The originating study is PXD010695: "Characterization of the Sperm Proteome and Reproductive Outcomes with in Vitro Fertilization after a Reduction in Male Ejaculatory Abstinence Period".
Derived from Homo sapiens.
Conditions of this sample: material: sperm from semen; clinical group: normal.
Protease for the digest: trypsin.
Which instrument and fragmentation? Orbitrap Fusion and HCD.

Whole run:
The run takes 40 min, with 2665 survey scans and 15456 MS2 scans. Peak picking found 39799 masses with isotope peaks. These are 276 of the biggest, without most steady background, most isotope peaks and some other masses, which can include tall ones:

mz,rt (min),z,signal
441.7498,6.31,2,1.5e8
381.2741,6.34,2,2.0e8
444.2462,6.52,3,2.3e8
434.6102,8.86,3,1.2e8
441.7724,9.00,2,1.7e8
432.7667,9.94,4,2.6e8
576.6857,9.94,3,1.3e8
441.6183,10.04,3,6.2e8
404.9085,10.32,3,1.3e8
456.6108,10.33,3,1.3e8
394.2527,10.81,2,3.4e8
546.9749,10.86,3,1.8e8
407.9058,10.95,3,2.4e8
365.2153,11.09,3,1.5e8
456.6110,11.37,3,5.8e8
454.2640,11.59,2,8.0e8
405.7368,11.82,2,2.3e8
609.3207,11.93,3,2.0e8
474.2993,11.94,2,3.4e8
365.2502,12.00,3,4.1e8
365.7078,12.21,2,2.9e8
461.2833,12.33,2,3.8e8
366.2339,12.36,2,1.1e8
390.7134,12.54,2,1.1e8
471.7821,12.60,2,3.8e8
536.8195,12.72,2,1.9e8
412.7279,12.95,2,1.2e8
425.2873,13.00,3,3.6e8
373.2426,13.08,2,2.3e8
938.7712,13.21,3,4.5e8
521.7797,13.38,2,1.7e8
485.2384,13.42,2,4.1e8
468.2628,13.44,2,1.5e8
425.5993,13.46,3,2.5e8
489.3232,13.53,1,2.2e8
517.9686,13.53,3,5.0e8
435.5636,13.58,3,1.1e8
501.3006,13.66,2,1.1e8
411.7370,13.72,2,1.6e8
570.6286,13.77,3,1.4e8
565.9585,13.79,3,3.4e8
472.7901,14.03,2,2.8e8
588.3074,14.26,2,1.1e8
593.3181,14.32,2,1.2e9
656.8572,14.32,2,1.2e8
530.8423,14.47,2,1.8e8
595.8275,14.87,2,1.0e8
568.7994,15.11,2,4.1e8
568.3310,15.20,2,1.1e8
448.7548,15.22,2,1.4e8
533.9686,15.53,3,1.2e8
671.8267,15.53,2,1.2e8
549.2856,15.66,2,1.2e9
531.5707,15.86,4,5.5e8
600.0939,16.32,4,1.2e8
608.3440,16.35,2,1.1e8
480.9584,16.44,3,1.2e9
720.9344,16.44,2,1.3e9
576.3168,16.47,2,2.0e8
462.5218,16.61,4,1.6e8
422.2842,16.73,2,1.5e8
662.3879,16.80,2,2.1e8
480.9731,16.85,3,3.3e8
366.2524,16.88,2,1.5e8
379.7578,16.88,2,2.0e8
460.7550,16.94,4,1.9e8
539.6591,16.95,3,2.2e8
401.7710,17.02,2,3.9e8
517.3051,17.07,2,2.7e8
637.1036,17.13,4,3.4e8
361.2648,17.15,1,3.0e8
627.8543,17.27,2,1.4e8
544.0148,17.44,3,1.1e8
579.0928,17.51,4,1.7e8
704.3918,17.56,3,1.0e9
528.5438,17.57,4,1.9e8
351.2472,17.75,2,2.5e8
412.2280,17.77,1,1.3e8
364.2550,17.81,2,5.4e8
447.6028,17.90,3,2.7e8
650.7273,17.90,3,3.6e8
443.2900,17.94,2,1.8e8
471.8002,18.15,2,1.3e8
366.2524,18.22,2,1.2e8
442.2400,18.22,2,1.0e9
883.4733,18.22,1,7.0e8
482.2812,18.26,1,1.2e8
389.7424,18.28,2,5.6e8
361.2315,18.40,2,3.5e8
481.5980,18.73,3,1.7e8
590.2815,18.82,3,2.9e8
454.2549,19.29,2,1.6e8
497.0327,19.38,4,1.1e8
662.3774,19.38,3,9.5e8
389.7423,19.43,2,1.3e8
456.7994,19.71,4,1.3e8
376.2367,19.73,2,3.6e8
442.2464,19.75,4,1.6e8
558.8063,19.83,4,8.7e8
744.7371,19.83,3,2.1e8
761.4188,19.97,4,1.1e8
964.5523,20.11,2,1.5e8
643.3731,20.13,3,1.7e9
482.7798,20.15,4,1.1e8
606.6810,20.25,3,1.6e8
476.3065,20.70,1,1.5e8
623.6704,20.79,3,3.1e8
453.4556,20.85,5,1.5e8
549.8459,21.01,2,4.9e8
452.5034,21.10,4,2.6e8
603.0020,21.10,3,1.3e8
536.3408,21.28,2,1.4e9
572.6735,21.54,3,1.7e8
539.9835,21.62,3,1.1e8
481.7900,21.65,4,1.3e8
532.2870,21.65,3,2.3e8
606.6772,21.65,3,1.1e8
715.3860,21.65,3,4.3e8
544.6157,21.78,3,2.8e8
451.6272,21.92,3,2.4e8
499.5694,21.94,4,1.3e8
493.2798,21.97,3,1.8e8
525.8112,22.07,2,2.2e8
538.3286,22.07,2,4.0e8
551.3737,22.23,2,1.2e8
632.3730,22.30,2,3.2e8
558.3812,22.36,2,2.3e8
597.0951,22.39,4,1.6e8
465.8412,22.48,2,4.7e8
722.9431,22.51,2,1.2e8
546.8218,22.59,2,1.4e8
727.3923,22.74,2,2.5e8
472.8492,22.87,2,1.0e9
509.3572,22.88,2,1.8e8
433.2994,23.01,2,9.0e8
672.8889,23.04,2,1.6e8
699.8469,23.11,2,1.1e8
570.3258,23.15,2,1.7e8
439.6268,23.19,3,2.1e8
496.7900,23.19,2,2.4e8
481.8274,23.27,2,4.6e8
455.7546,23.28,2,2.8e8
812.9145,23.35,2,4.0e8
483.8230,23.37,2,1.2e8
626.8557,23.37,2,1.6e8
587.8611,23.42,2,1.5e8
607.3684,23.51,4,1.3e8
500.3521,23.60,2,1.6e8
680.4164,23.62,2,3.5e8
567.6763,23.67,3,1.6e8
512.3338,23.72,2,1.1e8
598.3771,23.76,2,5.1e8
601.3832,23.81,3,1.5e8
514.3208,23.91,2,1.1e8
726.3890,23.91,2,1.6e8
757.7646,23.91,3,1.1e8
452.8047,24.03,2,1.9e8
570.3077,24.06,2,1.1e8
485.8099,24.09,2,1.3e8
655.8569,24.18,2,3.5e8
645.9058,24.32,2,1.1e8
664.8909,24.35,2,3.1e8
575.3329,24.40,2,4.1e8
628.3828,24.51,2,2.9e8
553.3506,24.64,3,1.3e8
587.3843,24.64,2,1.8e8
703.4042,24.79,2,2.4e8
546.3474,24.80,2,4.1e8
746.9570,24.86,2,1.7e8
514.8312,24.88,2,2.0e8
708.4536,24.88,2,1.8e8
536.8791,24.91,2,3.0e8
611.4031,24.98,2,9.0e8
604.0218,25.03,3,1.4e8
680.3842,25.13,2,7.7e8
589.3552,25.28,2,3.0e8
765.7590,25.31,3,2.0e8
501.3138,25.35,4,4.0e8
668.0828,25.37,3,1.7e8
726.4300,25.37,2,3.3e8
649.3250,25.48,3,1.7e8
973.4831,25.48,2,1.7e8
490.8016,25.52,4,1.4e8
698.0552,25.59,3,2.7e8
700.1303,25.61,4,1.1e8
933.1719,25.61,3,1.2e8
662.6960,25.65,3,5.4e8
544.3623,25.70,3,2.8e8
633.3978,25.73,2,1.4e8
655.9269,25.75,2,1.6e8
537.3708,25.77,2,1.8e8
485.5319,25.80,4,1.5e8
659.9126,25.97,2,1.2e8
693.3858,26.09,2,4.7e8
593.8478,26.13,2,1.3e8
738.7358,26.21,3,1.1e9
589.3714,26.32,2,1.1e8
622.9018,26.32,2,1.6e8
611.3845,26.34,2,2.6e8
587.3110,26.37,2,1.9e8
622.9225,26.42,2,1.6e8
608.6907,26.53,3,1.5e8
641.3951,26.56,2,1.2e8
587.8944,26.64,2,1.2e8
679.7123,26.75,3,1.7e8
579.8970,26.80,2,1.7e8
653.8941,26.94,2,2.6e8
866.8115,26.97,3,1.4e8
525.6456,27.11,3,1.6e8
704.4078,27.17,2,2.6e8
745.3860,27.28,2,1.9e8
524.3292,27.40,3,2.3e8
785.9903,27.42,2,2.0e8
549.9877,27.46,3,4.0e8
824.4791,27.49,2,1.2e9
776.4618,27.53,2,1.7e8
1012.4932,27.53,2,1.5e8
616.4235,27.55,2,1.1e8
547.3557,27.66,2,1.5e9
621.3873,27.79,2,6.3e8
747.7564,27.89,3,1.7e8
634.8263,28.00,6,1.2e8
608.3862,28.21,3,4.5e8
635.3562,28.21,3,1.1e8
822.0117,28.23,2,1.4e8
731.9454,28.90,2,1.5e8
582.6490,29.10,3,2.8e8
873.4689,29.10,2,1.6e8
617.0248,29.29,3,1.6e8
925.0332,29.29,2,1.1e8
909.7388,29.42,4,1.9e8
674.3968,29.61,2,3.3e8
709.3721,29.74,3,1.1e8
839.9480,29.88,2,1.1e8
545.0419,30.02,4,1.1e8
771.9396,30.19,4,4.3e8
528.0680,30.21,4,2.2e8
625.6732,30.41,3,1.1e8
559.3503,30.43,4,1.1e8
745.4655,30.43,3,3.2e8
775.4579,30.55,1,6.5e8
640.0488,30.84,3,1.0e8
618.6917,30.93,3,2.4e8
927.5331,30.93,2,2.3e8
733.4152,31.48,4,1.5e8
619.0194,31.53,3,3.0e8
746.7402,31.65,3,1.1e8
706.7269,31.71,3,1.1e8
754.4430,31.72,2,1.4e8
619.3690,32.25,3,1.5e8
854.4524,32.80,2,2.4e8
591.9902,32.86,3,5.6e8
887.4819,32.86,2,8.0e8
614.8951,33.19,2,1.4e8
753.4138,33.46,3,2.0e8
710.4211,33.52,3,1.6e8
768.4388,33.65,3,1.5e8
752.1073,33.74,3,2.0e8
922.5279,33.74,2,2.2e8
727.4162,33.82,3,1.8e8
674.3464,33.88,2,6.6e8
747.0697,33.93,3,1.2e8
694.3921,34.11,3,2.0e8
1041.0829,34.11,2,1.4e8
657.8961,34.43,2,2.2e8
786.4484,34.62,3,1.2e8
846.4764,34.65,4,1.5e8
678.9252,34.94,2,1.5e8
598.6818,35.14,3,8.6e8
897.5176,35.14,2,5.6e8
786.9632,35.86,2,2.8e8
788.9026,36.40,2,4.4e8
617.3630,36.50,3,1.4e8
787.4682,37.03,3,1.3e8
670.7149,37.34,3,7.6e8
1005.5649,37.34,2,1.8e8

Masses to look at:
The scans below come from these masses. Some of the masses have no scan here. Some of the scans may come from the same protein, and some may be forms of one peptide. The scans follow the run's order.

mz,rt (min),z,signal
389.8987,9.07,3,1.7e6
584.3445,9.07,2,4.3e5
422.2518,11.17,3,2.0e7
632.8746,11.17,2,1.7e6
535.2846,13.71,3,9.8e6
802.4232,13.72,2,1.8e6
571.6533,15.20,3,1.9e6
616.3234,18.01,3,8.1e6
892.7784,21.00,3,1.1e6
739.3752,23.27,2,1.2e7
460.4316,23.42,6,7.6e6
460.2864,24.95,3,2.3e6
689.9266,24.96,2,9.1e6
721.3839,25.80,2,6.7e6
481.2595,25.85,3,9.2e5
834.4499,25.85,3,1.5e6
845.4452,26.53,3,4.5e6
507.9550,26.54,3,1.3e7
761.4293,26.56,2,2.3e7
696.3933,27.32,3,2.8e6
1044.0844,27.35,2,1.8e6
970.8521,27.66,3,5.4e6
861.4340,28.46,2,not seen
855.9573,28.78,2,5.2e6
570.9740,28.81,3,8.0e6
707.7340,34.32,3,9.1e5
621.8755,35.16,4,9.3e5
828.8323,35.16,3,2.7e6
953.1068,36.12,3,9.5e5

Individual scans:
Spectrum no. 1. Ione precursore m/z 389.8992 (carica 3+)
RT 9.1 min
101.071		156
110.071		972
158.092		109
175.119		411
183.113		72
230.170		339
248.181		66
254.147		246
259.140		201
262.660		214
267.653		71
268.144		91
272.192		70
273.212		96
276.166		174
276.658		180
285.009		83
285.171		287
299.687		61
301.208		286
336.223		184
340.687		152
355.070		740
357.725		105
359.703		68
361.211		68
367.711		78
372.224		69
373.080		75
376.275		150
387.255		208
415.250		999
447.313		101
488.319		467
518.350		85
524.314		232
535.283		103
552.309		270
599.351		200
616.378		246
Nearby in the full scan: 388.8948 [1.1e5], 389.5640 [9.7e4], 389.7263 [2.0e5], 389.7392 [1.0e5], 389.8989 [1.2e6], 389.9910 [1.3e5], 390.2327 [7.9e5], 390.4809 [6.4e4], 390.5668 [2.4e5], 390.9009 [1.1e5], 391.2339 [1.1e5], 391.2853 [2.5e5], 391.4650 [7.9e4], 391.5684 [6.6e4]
Likeliest peptide: [TMT6plex]-ANHQVLTR
Match confidence: high
Source protein: NACHT domain- and WD repeat-containing protein 1 (NWD1, Q149M9)
Fragment assignments: [(175.119, "y1"), (276.166, "y2"), (488.319, "y4"), (616.378, "y5"), (301.208, "b1"), (415.250, "b2"), (552.309, "b3"), (276.658, "b3 2+"), (340.687, "b4 2+"), (158.092, "y1-NH3"), (259.140, "y2-NH3"), (372.224, "y3-NH3"), (599.351, "y5-NH3"), (299.687, "y5-H2O 2+"), (535.283, "b3-NH3"), (267.653, "b3-H2O 2+"), (268.144, "b3-NH3 2+"), (273.212, "a1"), (387.255, "a2"), (524.314, "a3"), (101.071, "Q immonium"), (110.071, "H immonium"), (230.170, "cleaved tag")]

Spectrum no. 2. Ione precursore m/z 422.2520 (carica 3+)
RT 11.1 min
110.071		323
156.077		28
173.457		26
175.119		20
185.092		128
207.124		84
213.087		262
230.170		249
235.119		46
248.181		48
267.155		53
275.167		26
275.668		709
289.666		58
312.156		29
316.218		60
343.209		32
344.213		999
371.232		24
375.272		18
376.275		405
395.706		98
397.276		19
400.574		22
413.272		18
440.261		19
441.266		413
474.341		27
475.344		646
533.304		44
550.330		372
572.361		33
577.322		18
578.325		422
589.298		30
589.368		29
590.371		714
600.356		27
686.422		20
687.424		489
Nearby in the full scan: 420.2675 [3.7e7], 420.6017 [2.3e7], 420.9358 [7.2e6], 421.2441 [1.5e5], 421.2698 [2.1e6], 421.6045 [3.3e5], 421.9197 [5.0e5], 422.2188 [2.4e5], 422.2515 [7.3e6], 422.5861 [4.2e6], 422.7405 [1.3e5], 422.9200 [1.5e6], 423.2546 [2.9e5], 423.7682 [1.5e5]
Likeliest peptide: [TMT6plex]-NPHPDVK[TMT6plex]
Match confidence: very high
Source protein: Outer dynein arm-docking complex subunit 2 (ODAD2, Q5T2S8)
Fragment assignments: [(376.275, "y1"), (475.344, "y2"), (590.371, "y3"), (687.424, "y4"), (344.213, "b1"), (441.266, "b2"), (578.325, "b3"), (289.666, "b3 2+"), (395.706, "b5 2+"), (572.361, "y3-H2O"), (316.218, "a1"), (413.272, "a2"), (550.330, "a3"), (185.092, "internal-PD-CO"), (207.124, "internal-PH-CO"), (213.087, "internal-PD"), (235.119, "internal-PH"), (312.156, "internal-PDV"), (110.071, "H immonium"), (230.170, "cleaved tag")]

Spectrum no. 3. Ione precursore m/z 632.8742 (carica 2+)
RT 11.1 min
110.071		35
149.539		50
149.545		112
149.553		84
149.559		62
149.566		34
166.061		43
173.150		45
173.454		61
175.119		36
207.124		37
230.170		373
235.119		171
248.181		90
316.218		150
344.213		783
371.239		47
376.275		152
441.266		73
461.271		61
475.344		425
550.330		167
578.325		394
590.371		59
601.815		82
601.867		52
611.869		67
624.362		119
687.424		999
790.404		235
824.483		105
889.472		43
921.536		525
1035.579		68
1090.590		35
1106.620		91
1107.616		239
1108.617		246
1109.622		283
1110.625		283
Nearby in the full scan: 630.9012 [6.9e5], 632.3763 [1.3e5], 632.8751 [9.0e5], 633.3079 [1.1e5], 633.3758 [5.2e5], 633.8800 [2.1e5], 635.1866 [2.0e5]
Same neutral mass as scan 2, at another charge and at about the same time. The peaks in common include that scan's b1, b2, b3, y1, y2, y3 and y4.
Likeliest peptide: [TMT6plex]-NPHPDVK[TMT6plex]
Match confidence: very high
Source protein: Outer dynein arm-docking complex subunit 2 (ODAD2, Q5T2S8)
Fragment assignments: [(376.275, "y1"), (475.344, "y2"), (590.371, "y3"), (687.424, "y4"), (824.483, "y5"), (921.536, "y6"), (461.271, "y6 2+"), (344.213, "b1"), (441.266, "b2"), (578.325, "b3"), (790.404, "b5"), (889.472, "b6"), (316.218, "a1"), (550.330, "a3"), (624.362, "prec-NH3 2+"), (207.124, "internal-PH-CO"), (235.119, "internal-PH"), (110.071, "H immonium"), (230.170, "cleaved tag")]

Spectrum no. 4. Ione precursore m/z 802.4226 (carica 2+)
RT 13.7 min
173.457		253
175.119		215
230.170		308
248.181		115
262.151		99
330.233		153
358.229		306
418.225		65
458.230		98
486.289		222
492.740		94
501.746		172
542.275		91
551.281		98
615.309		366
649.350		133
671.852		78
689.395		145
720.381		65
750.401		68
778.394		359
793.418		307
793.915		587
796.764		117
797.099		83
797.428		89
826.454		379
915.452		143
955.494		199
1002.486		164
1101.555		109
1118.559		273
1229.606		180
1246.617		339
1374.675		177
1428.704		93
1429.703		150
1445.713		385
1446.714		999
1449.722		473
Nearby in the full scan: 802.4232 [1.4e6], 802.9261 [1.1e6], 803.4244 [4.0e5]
Likeliest peptide: [TMT6plex]-QQYEHSVQISR
Match confidence: very high
Source protein: SEC14-like protein 2 (SEC14L2, O76054)
Fragment assignments: [(175.119, "y1"), (262.151, "y2"), (689.395, "y6"), (826.454, "y7"), (955.494, "y8"), (1118.559, "y9"), (1246.617, "y10"), (358.229, "b1"), (486.289, "b2"), (649.350, "b3"), (778.394, "b4"), (915.452, "b5"), (458.230, "b5 2+"), (1002.486, "b6"), (501.746, "b6 2+"), (1101.555, "b7"), (551.281, "b7 2+"), (1229.606, "b8"), (615.309, "b8 2+"), (671.852, "b9 2+"), (492.740, "b6-H2O 2+"), (542.275, "b7-H2O 2+"), (330.233, "a1"), (750.401, "a4"), (793.418, "prec-H2O 2+"), (793.915, "prec-NH3 2+"), (230.170, "cleaved tag")]

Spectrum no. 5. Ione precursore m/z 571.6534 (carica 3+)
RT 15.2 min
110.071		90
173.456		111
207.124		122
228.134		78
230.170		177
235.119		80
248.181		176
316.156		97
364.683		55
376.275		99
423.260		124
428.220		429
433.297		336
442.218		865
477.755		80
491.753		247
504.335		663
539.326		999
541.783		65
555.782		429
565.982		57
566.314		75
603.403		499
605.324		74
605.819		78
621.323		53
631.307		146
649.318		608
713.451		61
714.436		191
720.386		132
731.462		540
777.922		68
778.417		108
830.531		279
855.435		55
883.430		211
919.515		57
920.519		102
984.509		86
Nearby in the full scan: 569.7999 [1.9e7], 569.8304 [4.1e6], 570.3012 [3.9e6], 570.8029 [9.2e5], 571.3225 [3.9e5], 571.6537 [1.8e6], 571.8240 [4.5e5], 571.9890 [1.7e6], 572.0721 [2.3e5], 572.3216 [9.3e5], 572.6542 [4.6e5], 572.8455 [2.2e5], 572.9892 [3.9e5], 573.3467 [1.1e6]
Likeliest peptide: [TMT6plex]-AC[Carbamidomethyl]STPHVQVAGK[TMT6plex]
Match confidence: very high
Source protein: Rho GTPase-activating protein 6 (ARHGAP6, O43182)
Fragment assignments: [(376.275, "y1"), (433.297, "y2"), (504.335, "y3"), (603.403, "y4"), (731.462, "y5"), (830.531, "y6"), (649.318, "b4"), (883.430, "b6"), (442.218, "b6 2+"), (491.753, "b7 2+"), (555.782, "b8 2+"), (714.436, "y5-NH3"), (631.307, "b4-H2O"), (621.323, "a4"), (855.435, "a6"), (565.982, "prec-NH3 3+"), (207.124, "internal-PH-CO"), (228.134, "internal-VQ"), (235.119, "internal-PH"), (110.071, "H immonium"), (230.170, "cleaved tag"), (566.314, "prec-NH3 3+ M+1")]

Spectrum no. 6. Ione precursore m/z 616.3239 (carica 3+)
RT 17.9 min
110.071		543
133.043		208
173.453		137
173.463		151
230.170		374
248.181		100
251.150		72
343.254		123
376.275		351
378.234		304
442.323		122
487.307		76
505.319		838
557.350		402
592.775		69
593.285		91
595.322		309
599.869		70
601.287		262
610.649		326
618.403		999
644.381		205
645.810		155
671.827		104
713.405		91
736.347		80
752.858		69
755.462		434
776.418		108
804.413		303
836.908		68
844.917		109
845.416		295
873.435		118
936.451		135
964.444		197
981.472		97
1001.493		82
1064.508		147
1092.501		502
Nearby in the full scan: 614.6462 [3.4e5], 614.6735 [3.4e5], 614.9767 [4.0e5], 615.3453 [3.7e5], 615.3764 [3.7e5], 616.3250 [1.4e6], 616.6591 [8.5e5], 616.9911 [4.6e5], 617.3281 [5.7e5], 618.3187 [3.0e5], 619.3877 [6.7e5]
Likeliest peptide: [TMT6plex]-LVDSC[Carbamidomethyl]C[Carbamidomethyl]QHLEK[TMT6plex]
Match confidence: very high
Source protein: Rho GTPase-activating protein 6 (ARHGAP6, O43182)
Fragment assignments: [(376.275, "y1"), (505.319, "y2"), (618.403, "y3"), (755.462, "y4"), (378.234, "y4 2+"), (645.810, "y8 2+"), (752.858, "y10 2+"), (343.254, "b1"), (442.323, "b2"), (557.350, "b3"), (644.381, "b4"), (804.413, "b5"), (964.444, "b6"), (1092.501, "b7"), (671.827, "b9 2+"), (736.347, "b10 2+"), (487.307, "y2-H2O"), (593.285, "y7-H2O 2+"), (776.418, "a5"), (936.451, "a6"), (1064.508, "a7"), (610.649, "prec-NH3 3+"), (251.150, "internal-HL"), (110.071, "H immonium"), (133.043, "C(cam) immonium"), (230.170, "cleaved tag")]

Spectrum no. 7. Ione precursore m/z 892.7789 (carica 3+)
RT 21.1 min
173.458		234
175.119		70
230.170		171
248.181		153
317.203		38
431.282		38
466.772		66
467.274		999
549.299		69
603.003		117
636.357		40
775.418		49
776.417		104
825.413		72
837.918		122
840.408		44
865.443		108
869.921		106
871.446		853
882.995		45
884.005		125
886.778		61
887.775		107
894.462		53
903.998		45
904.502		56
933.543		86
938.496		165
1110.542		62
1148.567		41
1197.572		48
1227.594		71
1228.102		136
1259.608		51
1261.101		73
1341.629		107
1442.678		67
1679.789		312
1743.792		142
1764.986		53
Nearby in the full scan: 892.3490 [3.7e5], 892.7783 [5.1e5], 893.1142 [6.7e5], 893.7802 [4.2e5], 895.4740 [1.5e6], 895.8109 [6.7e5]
Likeliest peptide: [TMT6plex]-SGSK[TMT6plex]DPGM[Oxidation]TGSSGDIFESSSLR
Match confidence: high
Source protein: Rho GTPase-activating protein 6 (ARHGAP6, O43182)
Fragment assignments: [(175.119, "y1"), (549.299, "y5"), (825.413, "y7"), (938.496, "y8"), (1110.542, "y10"), (1197.572, "y11"), (1341.629, "y13"), (1442.678, "y14"), (1743.792, "y17"), (317.203, "b1"), (933.543, "b5"), (467.274, "b5 2+"), (869.921, "b14 2+"), (1679.789, "y17-CH4SO"), (871.446, "prec-CH4SO 3+"), (886.778, "prec-H2O 3+"), (230.170, "cleaved tag")]

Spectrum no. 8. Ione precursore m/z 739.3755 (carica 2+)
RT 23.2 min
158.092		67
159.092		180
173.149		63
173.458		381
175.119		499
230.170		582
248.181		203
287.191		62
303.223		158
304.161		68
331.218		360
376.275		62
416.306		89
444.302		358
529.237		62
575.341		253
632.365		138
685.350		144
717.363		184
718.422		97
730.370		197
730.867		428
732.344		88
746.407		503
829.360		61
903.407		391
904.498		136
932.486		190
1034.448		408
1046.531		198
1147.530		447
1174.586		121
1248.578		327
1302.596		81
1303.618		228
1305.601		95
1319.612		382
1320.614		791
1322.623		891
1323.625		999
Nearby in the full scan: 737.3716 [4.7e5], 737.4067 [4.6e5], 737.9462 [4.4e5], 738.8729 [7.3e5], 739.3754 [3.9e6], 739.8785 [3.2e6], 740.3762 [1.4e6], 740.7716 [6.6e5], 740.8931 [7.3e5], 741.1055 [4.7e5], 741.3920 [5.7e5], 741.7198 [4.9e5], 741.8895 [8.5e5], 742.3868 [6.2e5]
Likeliest peptide: [TMT6plex]-TLMGNWNQER
Match confidence: very high
Source protein: Cilia- and flagella-associated protein 68 (CFAP68, Q9H5F2)
Fragment assignments: [(175.119, "y1"), (304.161, "y2"), (732.344, "y5"), (903.407, "y7"), (1034.448, "y8"), (1147.530, "y9"), (331.218, "b1"), (444.302, "b2"), (575.341, "b3"), (632.365, "b4"), (746.407, "b5"), (932.486, "b6"), (1046.531, "b7"), (1174.586, "b8"), (1303.618, "b9"), (158.092, "y1-NH3"), (529.237, "y4-NH3"), (829.360, "y6-NH3"), (303.223, "a1"), (416.306, "a2"), (730.370, "prec-H2O 2+"), (730.867, "prec-NH3 2+"), (159.092, "W immonium"), (230.170, "cleaved tag")]

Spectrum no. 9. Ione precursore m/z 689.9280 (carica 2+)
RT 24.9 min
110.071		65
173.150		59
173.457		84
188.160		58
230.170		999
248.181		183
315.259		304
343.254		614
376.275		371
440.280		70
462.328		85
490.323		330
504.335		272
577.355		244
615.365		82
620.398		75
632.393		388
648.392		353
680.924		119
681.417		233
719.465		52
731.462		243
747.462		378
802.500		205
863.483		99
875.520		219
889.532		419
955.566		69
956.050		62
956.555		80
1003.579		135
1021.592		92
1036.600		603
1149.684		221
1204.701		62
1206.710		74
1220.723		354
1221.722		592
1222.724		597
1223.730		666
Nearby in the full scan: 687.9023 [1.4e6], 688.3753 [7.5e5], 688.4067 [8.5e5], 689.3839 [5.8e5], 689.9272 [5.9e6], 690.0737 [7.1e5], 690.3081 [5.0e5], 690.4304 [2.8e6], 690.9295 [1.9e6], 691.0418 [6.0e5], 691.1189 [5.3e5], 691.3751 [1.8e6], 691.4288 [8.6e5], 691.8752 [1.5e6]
Likeliest peptide: [TMT6plex]-LFSAVQQK[TMT6plex]
Match confidence: very high
Source protein: POC1 centriolar protein homolog B (POC1B, Q8TC44)
Fragment assignments: [(376.275, "y1"), (504.335, "y2"), (632.393, "y3"), (731.462, "y4"), (802.500, "y5"), (889.532, "y6"), (1036.600, "y7"), (343.254, "b1"), (490.323, "b2"), (577.355, "b3"), (648.392, "b4"), (747.462, "b5"), (875.520, "b6"), (1003.579, "b7"), (615.365, "y3-NH3"), (315.259, "a1"), (462.328, "a2"), (620.398, "a4"), (719.465, "a5"), (680.924, "prec-H2O 2+"), (681.417, "prec-NH3 2+"), (230.170, "cleaved tag")]

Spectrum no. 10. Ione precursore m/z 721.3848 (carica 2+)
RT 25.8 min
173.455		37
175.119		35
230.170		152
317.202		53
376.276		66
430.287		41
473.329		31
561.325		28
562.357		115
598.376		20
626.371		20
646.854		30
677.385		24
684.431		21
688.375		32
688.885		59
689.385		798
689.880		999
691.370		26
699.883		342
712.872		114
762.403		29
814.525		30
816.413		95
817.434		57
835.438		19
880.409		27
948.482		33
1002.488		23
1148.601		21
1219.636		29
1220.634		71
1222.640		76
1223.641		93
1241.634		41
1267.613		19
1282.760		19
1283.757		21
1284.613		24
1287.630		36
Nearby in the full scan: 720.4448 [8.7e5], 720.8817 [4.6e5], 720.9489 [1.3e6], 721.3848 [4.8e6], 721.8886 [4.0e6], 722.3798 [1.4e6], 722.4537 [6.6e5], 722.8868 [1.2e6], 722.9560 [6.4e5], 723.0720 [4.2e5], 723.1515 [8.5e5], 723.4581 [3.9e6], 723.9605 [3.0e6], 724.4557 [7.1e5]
Likeliest peptide: [TMT6plex]-SLMGM[Oxidation]DWK[TMT6plex]
Match confidence: high
Source protein: Probable serine carboxypeptidase CPVL (CPVL, Q9H3G5)
Fragment assignments: [(376.276, "y1"), (562.357, "y2"), (677.385, "y3"), (317.202, "b1"), (430.287, "b2"), (561.325, "b3"), (880.409, "b6"), (948.482, "y6-CH4SO"), (816.413, "b6-CH4SO"), (1002.488, "b7-CH4SO"), (689.385, "prec-CH4SO 2+"), (712.872, "prec-NH3 2+"), (230.170, "cleaved tag"), (689.880, "prec-CH4SO 2+ M+1")]

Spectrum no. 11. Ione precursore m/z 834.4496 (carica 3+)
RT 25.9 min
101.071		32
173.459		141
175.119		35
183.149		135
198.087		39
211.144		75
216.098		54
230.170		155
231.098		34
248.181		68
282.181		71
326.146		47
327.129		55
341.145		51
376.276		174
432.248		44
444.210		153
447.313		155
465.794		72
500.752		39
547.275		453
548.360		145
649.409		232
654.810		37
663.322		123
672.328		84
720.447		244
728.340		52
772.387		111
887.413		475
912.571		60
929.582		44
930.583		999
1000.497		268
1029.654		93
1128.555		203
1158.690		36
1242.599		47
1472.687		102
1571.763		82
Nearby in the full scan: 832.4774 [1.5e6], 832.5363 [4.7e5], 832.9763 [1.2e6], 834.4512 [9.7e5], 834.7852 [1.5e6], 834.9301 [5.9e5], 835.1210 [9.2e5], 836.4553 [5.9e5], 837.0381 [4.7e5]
Likeliest peptide: [TMT6plex]-AMDPQDLQNTEVPIATTAK[TMT6plex]
Match confidence: very high
Source protein: Rab3 GTPase-activating protein non-catalytic subunit (RAB3GAP2, Q9H2M9)
Fragment assignments: [(376.276, "y1"), (447.313, "y2"), (548.360, "y3"), (649.409, "y4"), (720.447, "y5"), (930.583, "y7"), (465.794, "y7 2+"), (1029.654, "y8"), (1158.690, "y9"), (432.248, "b2"), (547.275, "b3"), (772.387, "b5"), (887.413, "b6"), (1000.497, "b7"), (1128.555, "b8"), (1242.599, "b9"), (1472.687, "b11"), (1571.763, "b12"), (912.571, "y7-H2O"), (183.149, "internal-PI-CO"), (198.087, "internal-NT-H2O"), (211.144, "internal-PI"), (216.098, "internal-NT"), (231.098, "internal-TE"), (282.181, "internal-PIA"), (341.145, "internal-DPQ"), (444.210, "internal-NTEV"), (101.071, "Q immonium"), (230.170, "cleaved tag")]

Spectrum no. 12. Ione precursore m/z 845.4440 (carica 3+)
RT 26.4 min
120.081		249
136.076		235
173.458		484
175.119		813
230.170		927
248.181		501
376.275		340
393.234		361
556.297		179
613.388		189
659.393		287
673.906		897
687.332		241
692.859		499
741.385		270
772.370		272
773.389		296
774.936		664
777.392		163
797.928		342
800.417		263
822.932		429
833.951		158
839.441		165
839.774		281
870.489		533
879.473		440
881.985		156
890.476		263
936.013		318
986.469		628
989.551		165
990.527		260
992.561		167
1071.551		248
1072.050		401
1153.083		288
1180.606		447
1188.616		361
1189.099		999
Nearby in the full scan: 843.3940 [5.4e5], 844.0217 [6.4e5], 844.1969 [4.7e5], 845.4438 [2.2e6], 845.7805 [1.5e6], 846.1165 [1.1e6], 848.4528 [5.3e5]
Likeliest peptide: [TMT6plex]-YYSEVDSDK[TMT6plex]VIIITC[Carbamidomethyl]DR
Match confidence: very high
Source protein: Uncharacterized protein CXorf66 (CXorf66, Q5JRM2)
Fragment assignments: [(175.119, "y1"), (777.392, "y6"), (890.476, "y7"), (989.551, "y8"), (673.906, "y9 2+"), (774.936, "y11 2+"), (881.985, "y13 2+"), (1071.551, "y16 2+"), (393.234, "b1"), (556.297, "b2"), (772.370, "b4"), (986.469, "b6"), (773.389, "b9 2+"), (822.932, "b10 2+"), (879.473, "b11 2+"), (936.013, "b12 2+"), (992.561, "b13 2+"), (1180.606, "b16 2+"), (839.441, "prec-H2O 3+"), (839.774, "prec-NH3 3+"), (659.393, "internal-SDK[TMT6plex]V"), (136.076, "Y immonium"), (230.170, "cleaved tag"), (1072.050, "y16 2+ M+1")]

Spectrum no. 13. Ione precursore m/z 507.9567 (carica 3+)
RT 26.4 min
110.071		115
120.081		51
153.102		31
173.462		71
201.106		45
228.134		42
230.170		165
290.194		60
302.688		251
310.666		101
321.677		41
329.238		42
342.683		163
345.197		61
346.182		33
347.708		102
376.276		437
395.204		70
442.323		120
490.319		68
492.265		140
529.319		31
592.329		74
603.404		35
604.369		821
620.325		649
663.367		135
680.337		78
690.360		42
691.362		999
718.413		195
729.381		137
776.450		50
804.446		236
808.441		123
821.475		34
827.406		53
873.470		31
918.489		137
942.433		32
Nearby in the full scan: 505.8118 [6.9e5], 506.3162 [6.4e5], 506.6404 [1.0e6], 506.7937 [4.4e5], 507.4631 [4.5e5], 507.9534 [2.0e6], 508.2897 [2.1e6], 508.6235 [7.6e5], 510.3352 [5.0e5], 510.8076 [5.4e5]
Likeliest peptide: [TMT6plex]-DFQALNPMK[TMT6plex]
Match confidence: very high
Source protein: Maleylacetoacetate isomerase (GSTZ1, O43708)
Fragment assignments: [(376.276, "y1"), (604.369, "y3"), (302.688, "y3 2+"), (718.413, "y4"), (345.197, "b1"), (492.265, "b2"), (620.325, "b3"), (691.362, "b4"), (804.446, "b5"), (918.489, "b6"), (592.329, "a3"), (663.367, "a4"), (776.450, "a5"), (228.134, "internal-LN"), (120.081, "F immonium"), (230.170, "cleaved tag")]

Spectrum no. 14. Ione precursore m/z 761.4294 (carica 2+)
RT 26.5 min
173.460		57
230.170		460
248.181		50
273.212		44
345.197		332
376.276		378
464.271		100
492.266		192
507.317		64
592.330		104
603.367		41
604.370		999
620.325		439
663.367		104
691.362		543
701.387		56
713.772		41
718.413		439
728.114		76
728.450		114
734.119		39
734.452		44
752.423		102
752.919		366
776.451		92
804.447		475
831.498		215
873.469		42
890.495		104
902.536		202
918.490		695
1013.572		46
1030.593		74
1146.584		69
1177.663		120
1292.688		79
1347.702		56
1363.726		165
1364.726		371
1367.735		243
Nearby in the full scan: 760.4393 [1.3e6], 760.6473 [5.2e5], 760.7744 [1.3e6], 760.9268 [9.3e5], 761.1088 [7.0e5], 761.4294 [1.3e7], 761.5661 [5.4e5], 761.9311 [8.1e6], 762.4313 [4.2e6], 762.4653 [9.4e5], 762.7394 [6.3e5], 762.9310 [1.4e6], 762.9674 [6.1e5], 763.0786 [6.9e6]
Same neutral mass as scan 13, in a different charge state and at about the same time. The peaks in common include scan 13's b2, b3, b4, b5, b6, y1, y3 and y4.
Likeliest peptide: [TMT6plex]-DFQALNPMK[TMT6plex]
Match confidence: very high
Source protein: Maleylacetoacetate isomerase (GSTZ1, O43708)
Fragment assignments: [(376.276, "y1"), (507.317, "y2"), (604.370, "y3"), (718.413, "y4"), (831.498, "y5"), (902.536, "y6"), (1030.593, "y7"), (1177.663, "y8"), (345.197, "b1"), (492.266, "b2"), (620.325, "b3"), (691.362, "b4"), (804.447, "b5"), (918.490, "b6"), (1146.584, "b8"), (701.387, "y4-NH3"), (1013.572, "y7-NH3"), (464.271, "a2"), (592.330, "a3"), (663.367, "a4"), (776.451, "a5"), (890.495, "a6"), (752.423, "prec-H2O 2+"), (752.919, "prec-NH3 2+"), (230.170, "cleaved tag")]

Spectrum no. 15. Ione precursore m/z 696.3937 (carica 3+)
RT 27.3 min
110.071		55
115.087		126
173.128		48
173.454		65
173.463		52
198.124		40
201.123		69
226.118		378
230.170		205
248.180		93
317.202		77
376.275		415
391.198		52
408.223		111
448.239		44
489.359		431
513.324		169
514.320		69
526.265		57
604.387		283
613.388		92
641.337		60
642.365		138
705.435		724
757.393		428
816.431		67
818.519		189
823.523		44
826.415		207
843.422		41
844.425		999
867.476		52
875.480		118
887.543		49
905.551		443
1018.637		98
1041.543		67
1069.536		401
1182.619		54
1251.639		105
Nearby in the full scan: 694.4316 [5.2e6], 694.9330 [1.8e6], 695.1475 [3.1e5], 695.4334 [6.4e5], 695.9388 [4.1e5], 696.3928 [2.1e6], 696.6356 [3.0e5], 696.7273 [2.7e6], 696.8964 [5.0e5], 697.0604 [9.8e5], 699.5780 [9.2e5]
Likeliest peptide: [TMT6plex]-SPVEDSPQISITDIK[TMT6plex]
Match confidence: very high
Source protein: Transketolase-like protein 2 (TKTL2, Q9H0I9)
Fragment assignments: [(376.275, "y1"), (489.359, "y2"), (604.387, "y3"), (705.435, "y4"), (818.519, "y5"), (905.551, "y6"), (1018.637, "y7"), (317.202, "b1"), (513.324, "b3"), (642.365, "b4"), (757.393, "b5"), (844.425, "b6"), (1069.536, "b8"), (1182.619, "b9"), (887.543, "y6-H2O"), (826.415, "b6-H2O"), (1251.639, "b10-H2O"), (816.431, "a6"), (1041.543, "a8"), (173.128, "internal-IS-CO"), (198.124, "internal-PQ-CO"), (201.123, "internal-IS"), (226.118, "internal-PQ"), (230.170, "cleaved tag")]

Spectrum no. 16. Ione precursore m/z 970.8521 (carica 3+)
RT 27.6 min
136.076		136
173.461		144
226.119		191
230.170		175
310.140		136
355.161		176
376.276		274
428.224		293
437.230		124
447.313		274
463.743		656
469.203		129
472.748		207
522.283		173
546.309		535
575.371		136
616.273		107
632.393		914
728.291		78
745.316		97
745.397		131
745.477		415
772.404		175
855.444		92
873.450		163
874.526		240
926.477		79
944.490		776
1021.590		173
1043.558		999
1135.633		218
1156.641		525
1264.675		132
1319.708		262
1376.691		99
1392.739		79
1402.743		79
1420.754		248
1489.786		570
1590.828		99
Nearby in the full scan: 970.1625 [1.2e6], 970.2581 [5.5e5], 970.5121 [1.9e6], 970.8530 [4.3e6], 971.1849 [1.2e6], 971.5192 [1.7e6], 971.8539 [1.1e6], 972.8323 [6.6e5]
Likeliest peptide: [TMT6plex]-TSQPETAVIYTPQENFEIGQAK[TMT6plex] at M+1
Match confidence: very high
Source protein: Transketolase-like protein 2 (TKTL2, Q9H0I9)
Fragment assignments: [(376.276, "y1"), (447.313, "y2"), (575.371, "y3"), (632.393, "y4"), (745.477, "y5"), (874.526, "y6"), (1021.590, "y7"), (1135.633, "y8"), (1264.675, "y9"), (1392.739, "y10"), (1489.786, "y11"), (745.397, "y11 2+"), (1590.828, "y12"), (546.309, "b3"), (772.404, "b5"), (873.450, "b6"), (944.490, "b7"), (1043.558, "b8"), (1156.641, "b9"), (1319.708, "b10"), (1420.754, "b11"), (855.444, "b6-H2O"), (926.477, "b7-H2O"), (1402.743, "b11-H2O"), (226.119, "internal-QP"), (355.161, "internal-QPE"), (469.203, "internal-PQEN"), (616.273, "internal-PQENF"), (745.316, "internal-PQENFE"), (136.076, "Y immonium"), (230.170, "cleaved tag")]

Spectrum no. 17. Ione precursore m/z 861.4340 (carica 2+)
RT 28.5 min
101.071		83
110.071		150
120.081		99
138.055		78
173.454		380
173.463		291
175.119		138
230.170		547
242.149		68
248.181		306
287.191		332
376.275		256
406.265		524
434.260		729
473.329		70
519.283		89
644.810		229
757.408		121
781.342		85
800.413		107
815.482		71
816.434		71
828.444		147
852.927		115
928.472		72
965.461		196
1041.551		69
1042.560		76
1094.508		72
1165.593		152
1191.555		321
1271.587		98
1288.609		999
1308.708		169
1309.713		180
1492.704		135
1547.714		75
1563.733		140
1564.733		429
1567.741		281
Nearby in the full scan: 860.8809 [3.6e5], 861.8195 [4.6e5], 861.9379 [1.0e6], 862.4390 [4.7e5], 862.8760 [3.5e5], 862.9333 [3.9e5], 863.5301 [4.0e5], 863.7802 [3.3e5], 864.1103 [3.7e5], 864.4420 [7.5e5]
Likeliest peptide: [TMT6plex]-GFPPEAINNFC[Carbamidomethyl]AR
Match confidence: very high
Source protein: Glutamine--tRNA ligase (QARS1, P47897)
Fragment assignments: [(175.119, "y1"), (781.342, "y6"), (965.461, "y8"), (1094.508, "y9"), (1191.555, "y10"), (1288.609, "y11"), (644.810, "y11 2+"), (287.191, "b1"), (434.260, "b2"), (757.408, "b5"), (828.444, "b6"), (1271.587, "y11-NH3"), (406.265, "a2"), (852.927, "prec-NH3 2+"), (120.081, "F immonium"), (230.170, "cleaved tag")]

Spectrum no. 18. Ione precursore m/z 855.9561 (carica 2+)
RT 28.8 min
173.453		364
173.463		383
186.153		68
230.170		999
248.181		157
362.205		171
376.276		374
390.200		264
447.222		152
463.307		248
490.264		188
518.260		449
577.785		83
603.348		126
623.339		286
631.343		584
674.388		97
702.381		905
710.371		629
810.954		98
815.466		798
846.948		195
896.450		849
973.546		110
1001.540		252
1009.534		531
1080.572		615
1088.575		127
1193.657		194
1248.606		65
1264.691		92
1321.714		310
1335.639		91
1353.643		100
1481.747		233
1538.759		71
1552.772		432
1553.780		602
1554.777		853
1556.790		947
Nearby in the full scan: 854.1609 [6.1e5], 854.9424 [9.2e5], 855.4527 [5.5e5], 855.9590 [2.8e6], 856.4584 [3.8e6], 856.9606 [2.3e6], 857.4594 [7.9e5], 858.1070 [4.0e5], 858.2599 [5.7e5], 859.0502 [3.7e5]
Likeliest peptide: [TMT6plex]-C[Carbamidomethyl]GALALWSC[Carbamidomethyl]SK[TMT6plex]
Match confidence: very high
Source protein: Outer dynein arm-docking complex subunit 2 (ODAD2, Q5T2S8)
Fragment assignments: [(376.276, "y1"), (463.307, "y2"), (623.339, "y3"), (710.371, "y4"), (896.450, "y5"), (1009.534, "y6"), (1080.572, "y7"), (1193.657, "y8"), (1264.691, "y9"), (1321.714, "y10"), (390.200, "b1"), (447.222, "b2"), (518.260, "b3"), (631.343, "b4"), (702.381, "b5"), (815.466, "b6"), (1001.540, "b7"), (1088.575, "b8"), (1248.606, "b9"), (1335.639, "b10"), (362.205, "a1"), (490.264, "a3"), (603.348, "a4"), (674.388, "a5"), (973.546, "a7"), (846.948, "prec-H2O 2+"), (230.170, "cleaved tag")]

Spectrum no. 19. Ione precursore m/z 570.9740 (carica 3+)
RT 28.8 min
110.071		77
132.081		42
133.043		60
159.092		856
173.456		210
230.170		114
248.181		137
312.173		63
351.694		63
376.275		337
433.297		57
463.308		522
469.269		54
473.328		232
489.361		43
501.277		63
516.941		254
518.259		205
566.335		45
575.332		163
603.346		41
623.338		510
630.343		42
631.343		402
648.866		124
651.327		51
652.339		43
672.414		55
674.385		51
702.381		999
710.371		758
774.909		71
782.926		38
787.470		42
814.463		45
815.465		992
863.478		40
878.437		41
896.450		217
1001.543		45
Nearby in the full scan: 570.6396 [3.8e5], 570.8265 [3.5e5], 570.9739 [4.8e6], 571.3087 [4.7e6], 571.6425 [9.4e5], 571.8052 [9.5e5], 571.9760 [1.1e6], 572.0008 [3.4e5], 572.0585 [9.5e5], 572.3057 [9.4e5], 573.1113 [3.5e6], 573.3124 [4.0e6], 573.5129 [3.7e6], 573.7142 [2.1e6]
The same neutral mass as scan 18, at another charge and at about the same time. Shared peaks include scan 18's b5, b6, b7, y1, y2, y3, y4 and y5.
Likeliest peptide: [TMT6plex]-C[Carbamidomethyl]GALALWSC[Carbamidomethyl]SK[TMT6plex]
Match confidence: very high
Source protein: Outer dynein arm-docking complex subunit 2 (ODAD2, Q5T2S8)
Fragment assignments: [(376.275, "y1"), (463.308, "y2"), (623.338, "y3"), (312.173, "y3 2+"), (710.371, "y4"), (896.450, "y5"), (518.259, "b3"), (631.343, "b4"), (702.381, "b5"), (815.465, "b6"), (1001.543, "b7"), (878.437, "y5-H2O"), (603.346, "a4"), (674.385, "a5"), (787.470, "a6"), (133.043, "C(cam) immonium"), (159.092, "W immonium"), (230.170, "cleaved tag")]

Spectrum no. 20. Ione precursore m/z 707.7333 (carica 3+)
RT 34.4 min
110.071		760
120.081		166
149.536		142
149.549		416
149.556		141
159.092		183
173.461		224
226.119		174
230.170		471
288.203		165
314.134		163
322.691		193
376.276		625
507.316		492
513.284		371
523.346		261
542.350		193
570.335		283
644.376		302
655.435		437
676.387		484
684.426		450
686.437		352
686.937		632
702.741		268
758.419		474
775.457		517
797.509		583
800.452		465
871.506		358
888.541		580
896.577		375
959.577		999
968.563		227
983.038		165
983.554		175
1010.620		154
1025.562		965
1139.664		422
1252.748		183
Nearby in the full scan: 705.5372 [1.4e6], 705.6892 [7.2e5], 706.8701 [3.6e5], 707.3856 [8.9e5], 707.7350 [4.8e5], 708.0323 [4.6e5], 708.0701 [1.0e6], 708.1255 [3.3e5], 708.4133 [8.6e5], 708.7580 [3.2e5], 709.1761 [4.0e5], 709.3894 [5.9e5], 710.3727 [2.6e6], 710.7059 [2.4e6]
Likeliest peptide: [TMT6plex]-ALFDVLAHPQNYFK[TMT6plex]
Match confidence: very high
Source protein: Signal peptide, CUB and EGF-like domain-containing protein 1 (SCUBE1, Q8IWY4) (or a close relative)
Fragment assignments: [(376.276, "y1"), (523.346, "y2"), (800.452, "y4"), (1025.562, "y6"), (513.284, "y6 2+"), (676.387, "b4"), (775.457, "b5"), (888.541, "b6"), (959.577, "b7"), (226.119, "internal-PQ"), (110.071, "H immonium"), (120.081, "F immonium"), (230.170, "cleaved tag")]

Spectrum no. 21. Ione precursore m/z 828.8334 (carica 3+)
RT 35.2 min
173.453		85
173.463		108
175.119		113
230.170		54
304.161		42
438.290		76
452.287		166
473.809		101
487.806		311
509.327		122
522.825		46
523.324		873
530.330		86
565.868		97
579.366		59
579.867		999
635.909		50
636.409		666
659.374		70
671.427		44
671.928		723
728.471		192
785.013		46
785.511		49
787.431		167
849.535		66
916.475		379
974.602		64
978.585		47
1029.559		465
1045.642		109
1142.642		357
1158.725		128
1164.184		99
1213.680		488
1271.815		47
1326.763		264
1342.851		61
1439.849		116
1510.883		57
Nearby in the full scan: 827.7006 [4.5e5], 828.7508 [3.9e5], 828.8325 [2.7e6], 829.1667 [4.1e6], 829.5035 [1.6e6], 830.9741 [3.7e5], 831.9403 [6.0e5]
Likeliest peptide: [TMT6plex]-K[TMT6plex]TSQAALLALLEQELIER
Match confidence: very high
Source protein: Serine/threonine-protein phosphatase 4 regulatory subunit 1 (PPP4R1, Q8TF05)
Fragment assignments: [(175.119, "y1"), (304.161, "y2"), (530.330, "y4"), (659.374, "y5"), (787.431, "y6"), (916.475, "y7"), (1029.559, "y8"), (1142.642, "y9"), (1213.680, "y10"), (1326.763, "y11"), (1439.849, "y12"), (1510.883, "y13"), (452.287, "b4 2+"), (974.602, "b5"), (487.806, "b5 2+"), (1045.642, "b6"), (523.324, "b6 2+"), (1158.725, "b7"), (579.867, "b7 2+"), (1271.815, "b8"), (636.409, "b8 2+"), (1342.851, "b9"), (671.928, "b9 2+"), (728.471, "b10 2+"), (785.013, "b11 2+"), (849.535, "b12 2+"), (230.170, "cleaved tag"), (785.511, "b11 2+ M+1")]

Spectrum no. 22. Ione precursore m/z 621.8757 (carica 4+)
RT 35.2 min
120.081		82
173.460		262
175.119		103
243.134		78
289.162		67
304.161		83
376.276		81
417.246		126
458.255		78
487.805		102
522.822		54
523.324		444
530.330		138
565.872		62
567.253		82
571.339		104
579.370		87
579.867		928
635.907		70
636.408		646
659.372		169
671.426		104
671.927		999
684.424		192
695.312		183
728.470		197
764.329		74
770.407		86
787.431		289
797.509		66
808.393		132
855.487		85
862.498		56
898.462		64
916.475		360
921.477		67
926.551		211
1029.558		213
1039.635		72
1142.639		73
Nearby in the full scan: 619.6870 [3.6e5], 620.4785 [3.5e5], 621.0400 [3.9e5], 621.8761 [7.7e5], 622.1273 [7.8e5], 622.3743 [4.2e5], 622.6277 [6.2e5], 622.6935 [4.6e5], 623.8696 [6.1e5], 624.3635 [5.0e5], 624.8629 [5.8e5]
Same neutral mass as scan 21, at another charge and at about the same time. The peaks in common include scan 21's y1, y2, y4, y5, y6, y7, y8 and y9.
Likeliest peptide: [TMT6plex]-K[TMT6plex]TSQAALLALLEQELIER
Match confidence: very high
Source protein: Serine/threonine-protein phosphatase 4 regulatory subunit 1 (PPP4R1, Q8TF05)
Fragment assignments: [(175.119, "y1"), (304.161, "y2"), (417.246, "y3"), (530.330, "y4"), (659.372, "y5"), (787.431, "y6"), (916.475, "y7"), (1029.558, "y8"), (1142.639, "y9"), (855.487, "y15 2+"), (487.805, "b5 2+"), (523.324, "b6 2+"), (579.867, "b7 2+"), (636.408, "b8 2+"), (671.927, "b9 2+"), (728.470, "b10 2+"), (770.407, "y6-NH3"), (898.462, "y7-H2O"), (243.134, "internal-LE")]

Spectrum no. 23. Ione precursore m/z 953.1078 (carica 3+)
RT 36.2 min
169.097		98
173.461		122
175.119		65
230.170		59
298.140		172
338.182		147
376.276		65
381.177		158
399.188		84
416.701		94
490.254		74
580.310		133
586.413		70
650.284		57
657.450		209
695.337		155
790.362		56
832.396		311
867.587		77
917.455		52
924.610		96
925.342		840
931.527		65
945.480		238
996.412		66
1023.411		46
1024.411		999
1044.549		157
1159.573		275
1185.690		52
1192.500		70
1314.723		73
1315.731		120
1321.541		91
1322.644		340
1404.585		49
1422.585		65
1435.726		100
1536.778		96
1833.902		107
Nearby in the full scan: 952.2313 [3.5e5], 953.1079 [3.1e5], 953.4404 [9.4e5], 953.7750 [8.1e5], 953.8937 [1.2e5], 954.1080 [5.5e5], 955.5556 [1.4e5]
Likeliest peptide: [TMT6plex]-MEC[Carbamidomethyl]C[Carbamidomethyl]DVPAETLYDVLHDIEYR
Match confidence: very high
Source protein: START domain-containing protein 10 (STARD10, Q9Y365)
Fragment assignments: [(175.119, "y1"), (338.182, "y2"), (580.310, "y4"), (695.337, "y5"), (832.396, "y6"), (416.701, "y6 2+"), (945.480, "y7"), (1044.549, "y8"), (1159.573, "y9"), (1322.644, "y10"), (1435.726, "y11"), (1536.778, "y12"), (1833.902, "y15"), (917.455, "y15 2+"), (490.254, "b2"), (650.284, "b3"), (925.342, "b5"), (1024.411, "b6"), (1192.500, "b8"), (1321.541, "b9"), (1422.585, "b10"), (1404.585, "b10-H2O"), (996.412, "a6"), (169.097, "internal-PA"), (298.140, "internal-PAE"), (399.188, "internal-PAET"), (230.170, "cleaved tag")]

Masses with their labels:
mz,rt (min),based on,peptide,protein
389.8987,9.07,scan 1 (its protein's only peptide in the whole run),[TMT6plex]-ANHQVLTR,NWD1 (rests on one peptide)
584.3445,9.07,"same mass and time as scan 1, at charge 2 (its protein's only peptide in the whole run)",[TMT6plex]-ANHQVLTR,NWD1 (rests on one peptide)
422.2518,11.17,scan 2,[TMT6plex]-NPHPDVK[TMT6plex],ODAD2
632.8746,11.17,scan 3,[TMT6plex]-NPHPDVK[TMT6plex],ODAD2
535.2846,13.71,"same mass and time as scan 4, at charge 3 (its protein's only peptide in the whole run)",[TMT6plex]-QQYEHSVQISR,SEC14L2 (rests on one peptide)
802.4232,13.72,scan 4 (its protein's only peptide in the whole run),[TMT6plex]-QQYEHSVQISR,SEC14L2 (rests on one peptide)
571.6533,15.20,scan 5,[TMT6plex]-AC[Carbamidomethyl]STPHVQVAGK[TMT6plex],ARHGAP6
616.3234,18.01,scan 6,[TMT6plex]-LVDSC[Carbamidomethyl]C[Carbamidomethyl]QHLEK[TMT6plex],ARHGAP6
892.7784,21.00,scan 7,[TMT6plex]-SGSK[TMT6plex]DPGM[Oxidation]TGSSGDIFESSSLR,ARHGAP6
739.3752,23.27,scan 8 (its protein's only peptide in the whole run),[TMT6plex]-TLMGNWNQER,CFAP68 (rests on one peptide)
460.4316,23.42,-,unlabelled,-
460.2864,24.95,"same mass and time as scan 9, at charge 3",[TMT6plex]-LFSAVQQK[TMT6plex],POC1B
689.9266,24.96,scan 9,[TMT6plex]-LFSAVQQK[TMT6plex],POC1B
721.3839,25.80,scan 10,[TMT6plex]-SLMGM[Oxidation]DWK[TMT6plex],CPVL
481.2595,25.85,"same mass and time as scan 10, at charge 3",[TMT6plex]-SLMGM[Oxidation]DWK[TMT6plex],CPVL
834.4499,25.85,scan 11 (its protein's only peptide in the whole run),[TMT6plex]-AMDPQDLQNTEVPIATTAK[TMT6plex],RAB3GAP2 (rests on one peptide)
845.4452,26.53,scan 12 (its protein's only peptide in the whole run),[TMT6plex]-YYSEVDSDK[TMT6plex]VIIITC[Carbamidomethyl]DR,CXorf66 (rests on one peptide)
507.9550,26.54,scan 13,[TMT6plex]-DFQALNPMK[TMT6plex],GSTZ1
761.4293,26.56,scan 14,[TMT6plex]-DFQALNPMK[TMT6plex],GSTZ1
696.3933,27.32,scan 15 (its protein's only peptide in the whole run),[TMT6plex]-SPVEDSPQISITDIK[TMT6plex],TKTL2 (rests on one peptide)
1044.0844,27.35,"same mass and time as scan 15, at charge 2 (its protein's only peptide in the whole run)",[TMT6plex]-SPVEDSPQISITDIK[TMT6plex],TKTL2 (rests on one peptide)
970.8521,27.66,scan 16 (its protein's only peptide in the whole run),[TMT6plex]-TSQPETAVIYTPQENFEIGQAK[TMT6plex] at M+1,TKTL2 (rests on one peptide)
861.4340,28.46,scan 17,[TMT6plex]-GFPPEAINNFC[Carbamidomethyl]AR,QARS1
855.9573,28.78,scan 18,[TMT6plex]-C[Carbamidomethyl]GALALWSC[Carbamidomethyl]SK[TMT6plex],ODAD2
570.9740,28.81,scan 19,[TMT6plex]-C[Carbamidomethyl]GALALWSC[Carbamidomethyl]SK[TMT6plex],ODAD2
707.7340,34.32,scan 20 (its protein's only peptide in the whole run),[TMT6plex]-ALFDVLAHPQNYFK[TMT6plex],SCUBE1 (or a close relative) (rests on one peptide)
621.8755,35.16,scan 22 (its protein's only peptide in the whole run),[TMT6plex]-K[TMT6plex]TSQAALLALLEQELIER,PPP4R1 (rests on one peptide)
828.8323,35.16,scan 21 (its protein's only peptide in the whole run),[TMT6plex]-K[TMT6plex]TSQAALLALLEQELIER,PPP4R1 (rests on one peptide)
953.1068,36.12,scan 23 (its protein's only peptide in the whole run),[TMT6plex]-MEC[Carbamidomethyl]C[Carbamidomethyl]DVPAETLYDVLHDIEYR,STARD10 (rests on one peptide)

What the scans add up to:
- Scans 2, 3, 18 and 19: 2 peptides of Outer dynein arm-docking complex subunit 2 (ODAD2, Q5T2S8). These scans cover residues 610-620 and 849-855 of its 1044 residues.
- Scans 5, 6 and 7: 3 peptides of Rho GTPase-activating protein 6 (ARHGAP6, O43182). These scans cover residues 413-423, 744-765 and 818-829 of its 974 residues.
- Scans 15 and 16: 2 peptides of Transketolase-like protein 2 (TKTL2, Q9H0I9). These scans cover residues 292-306 and 476-497 of its 626 residues.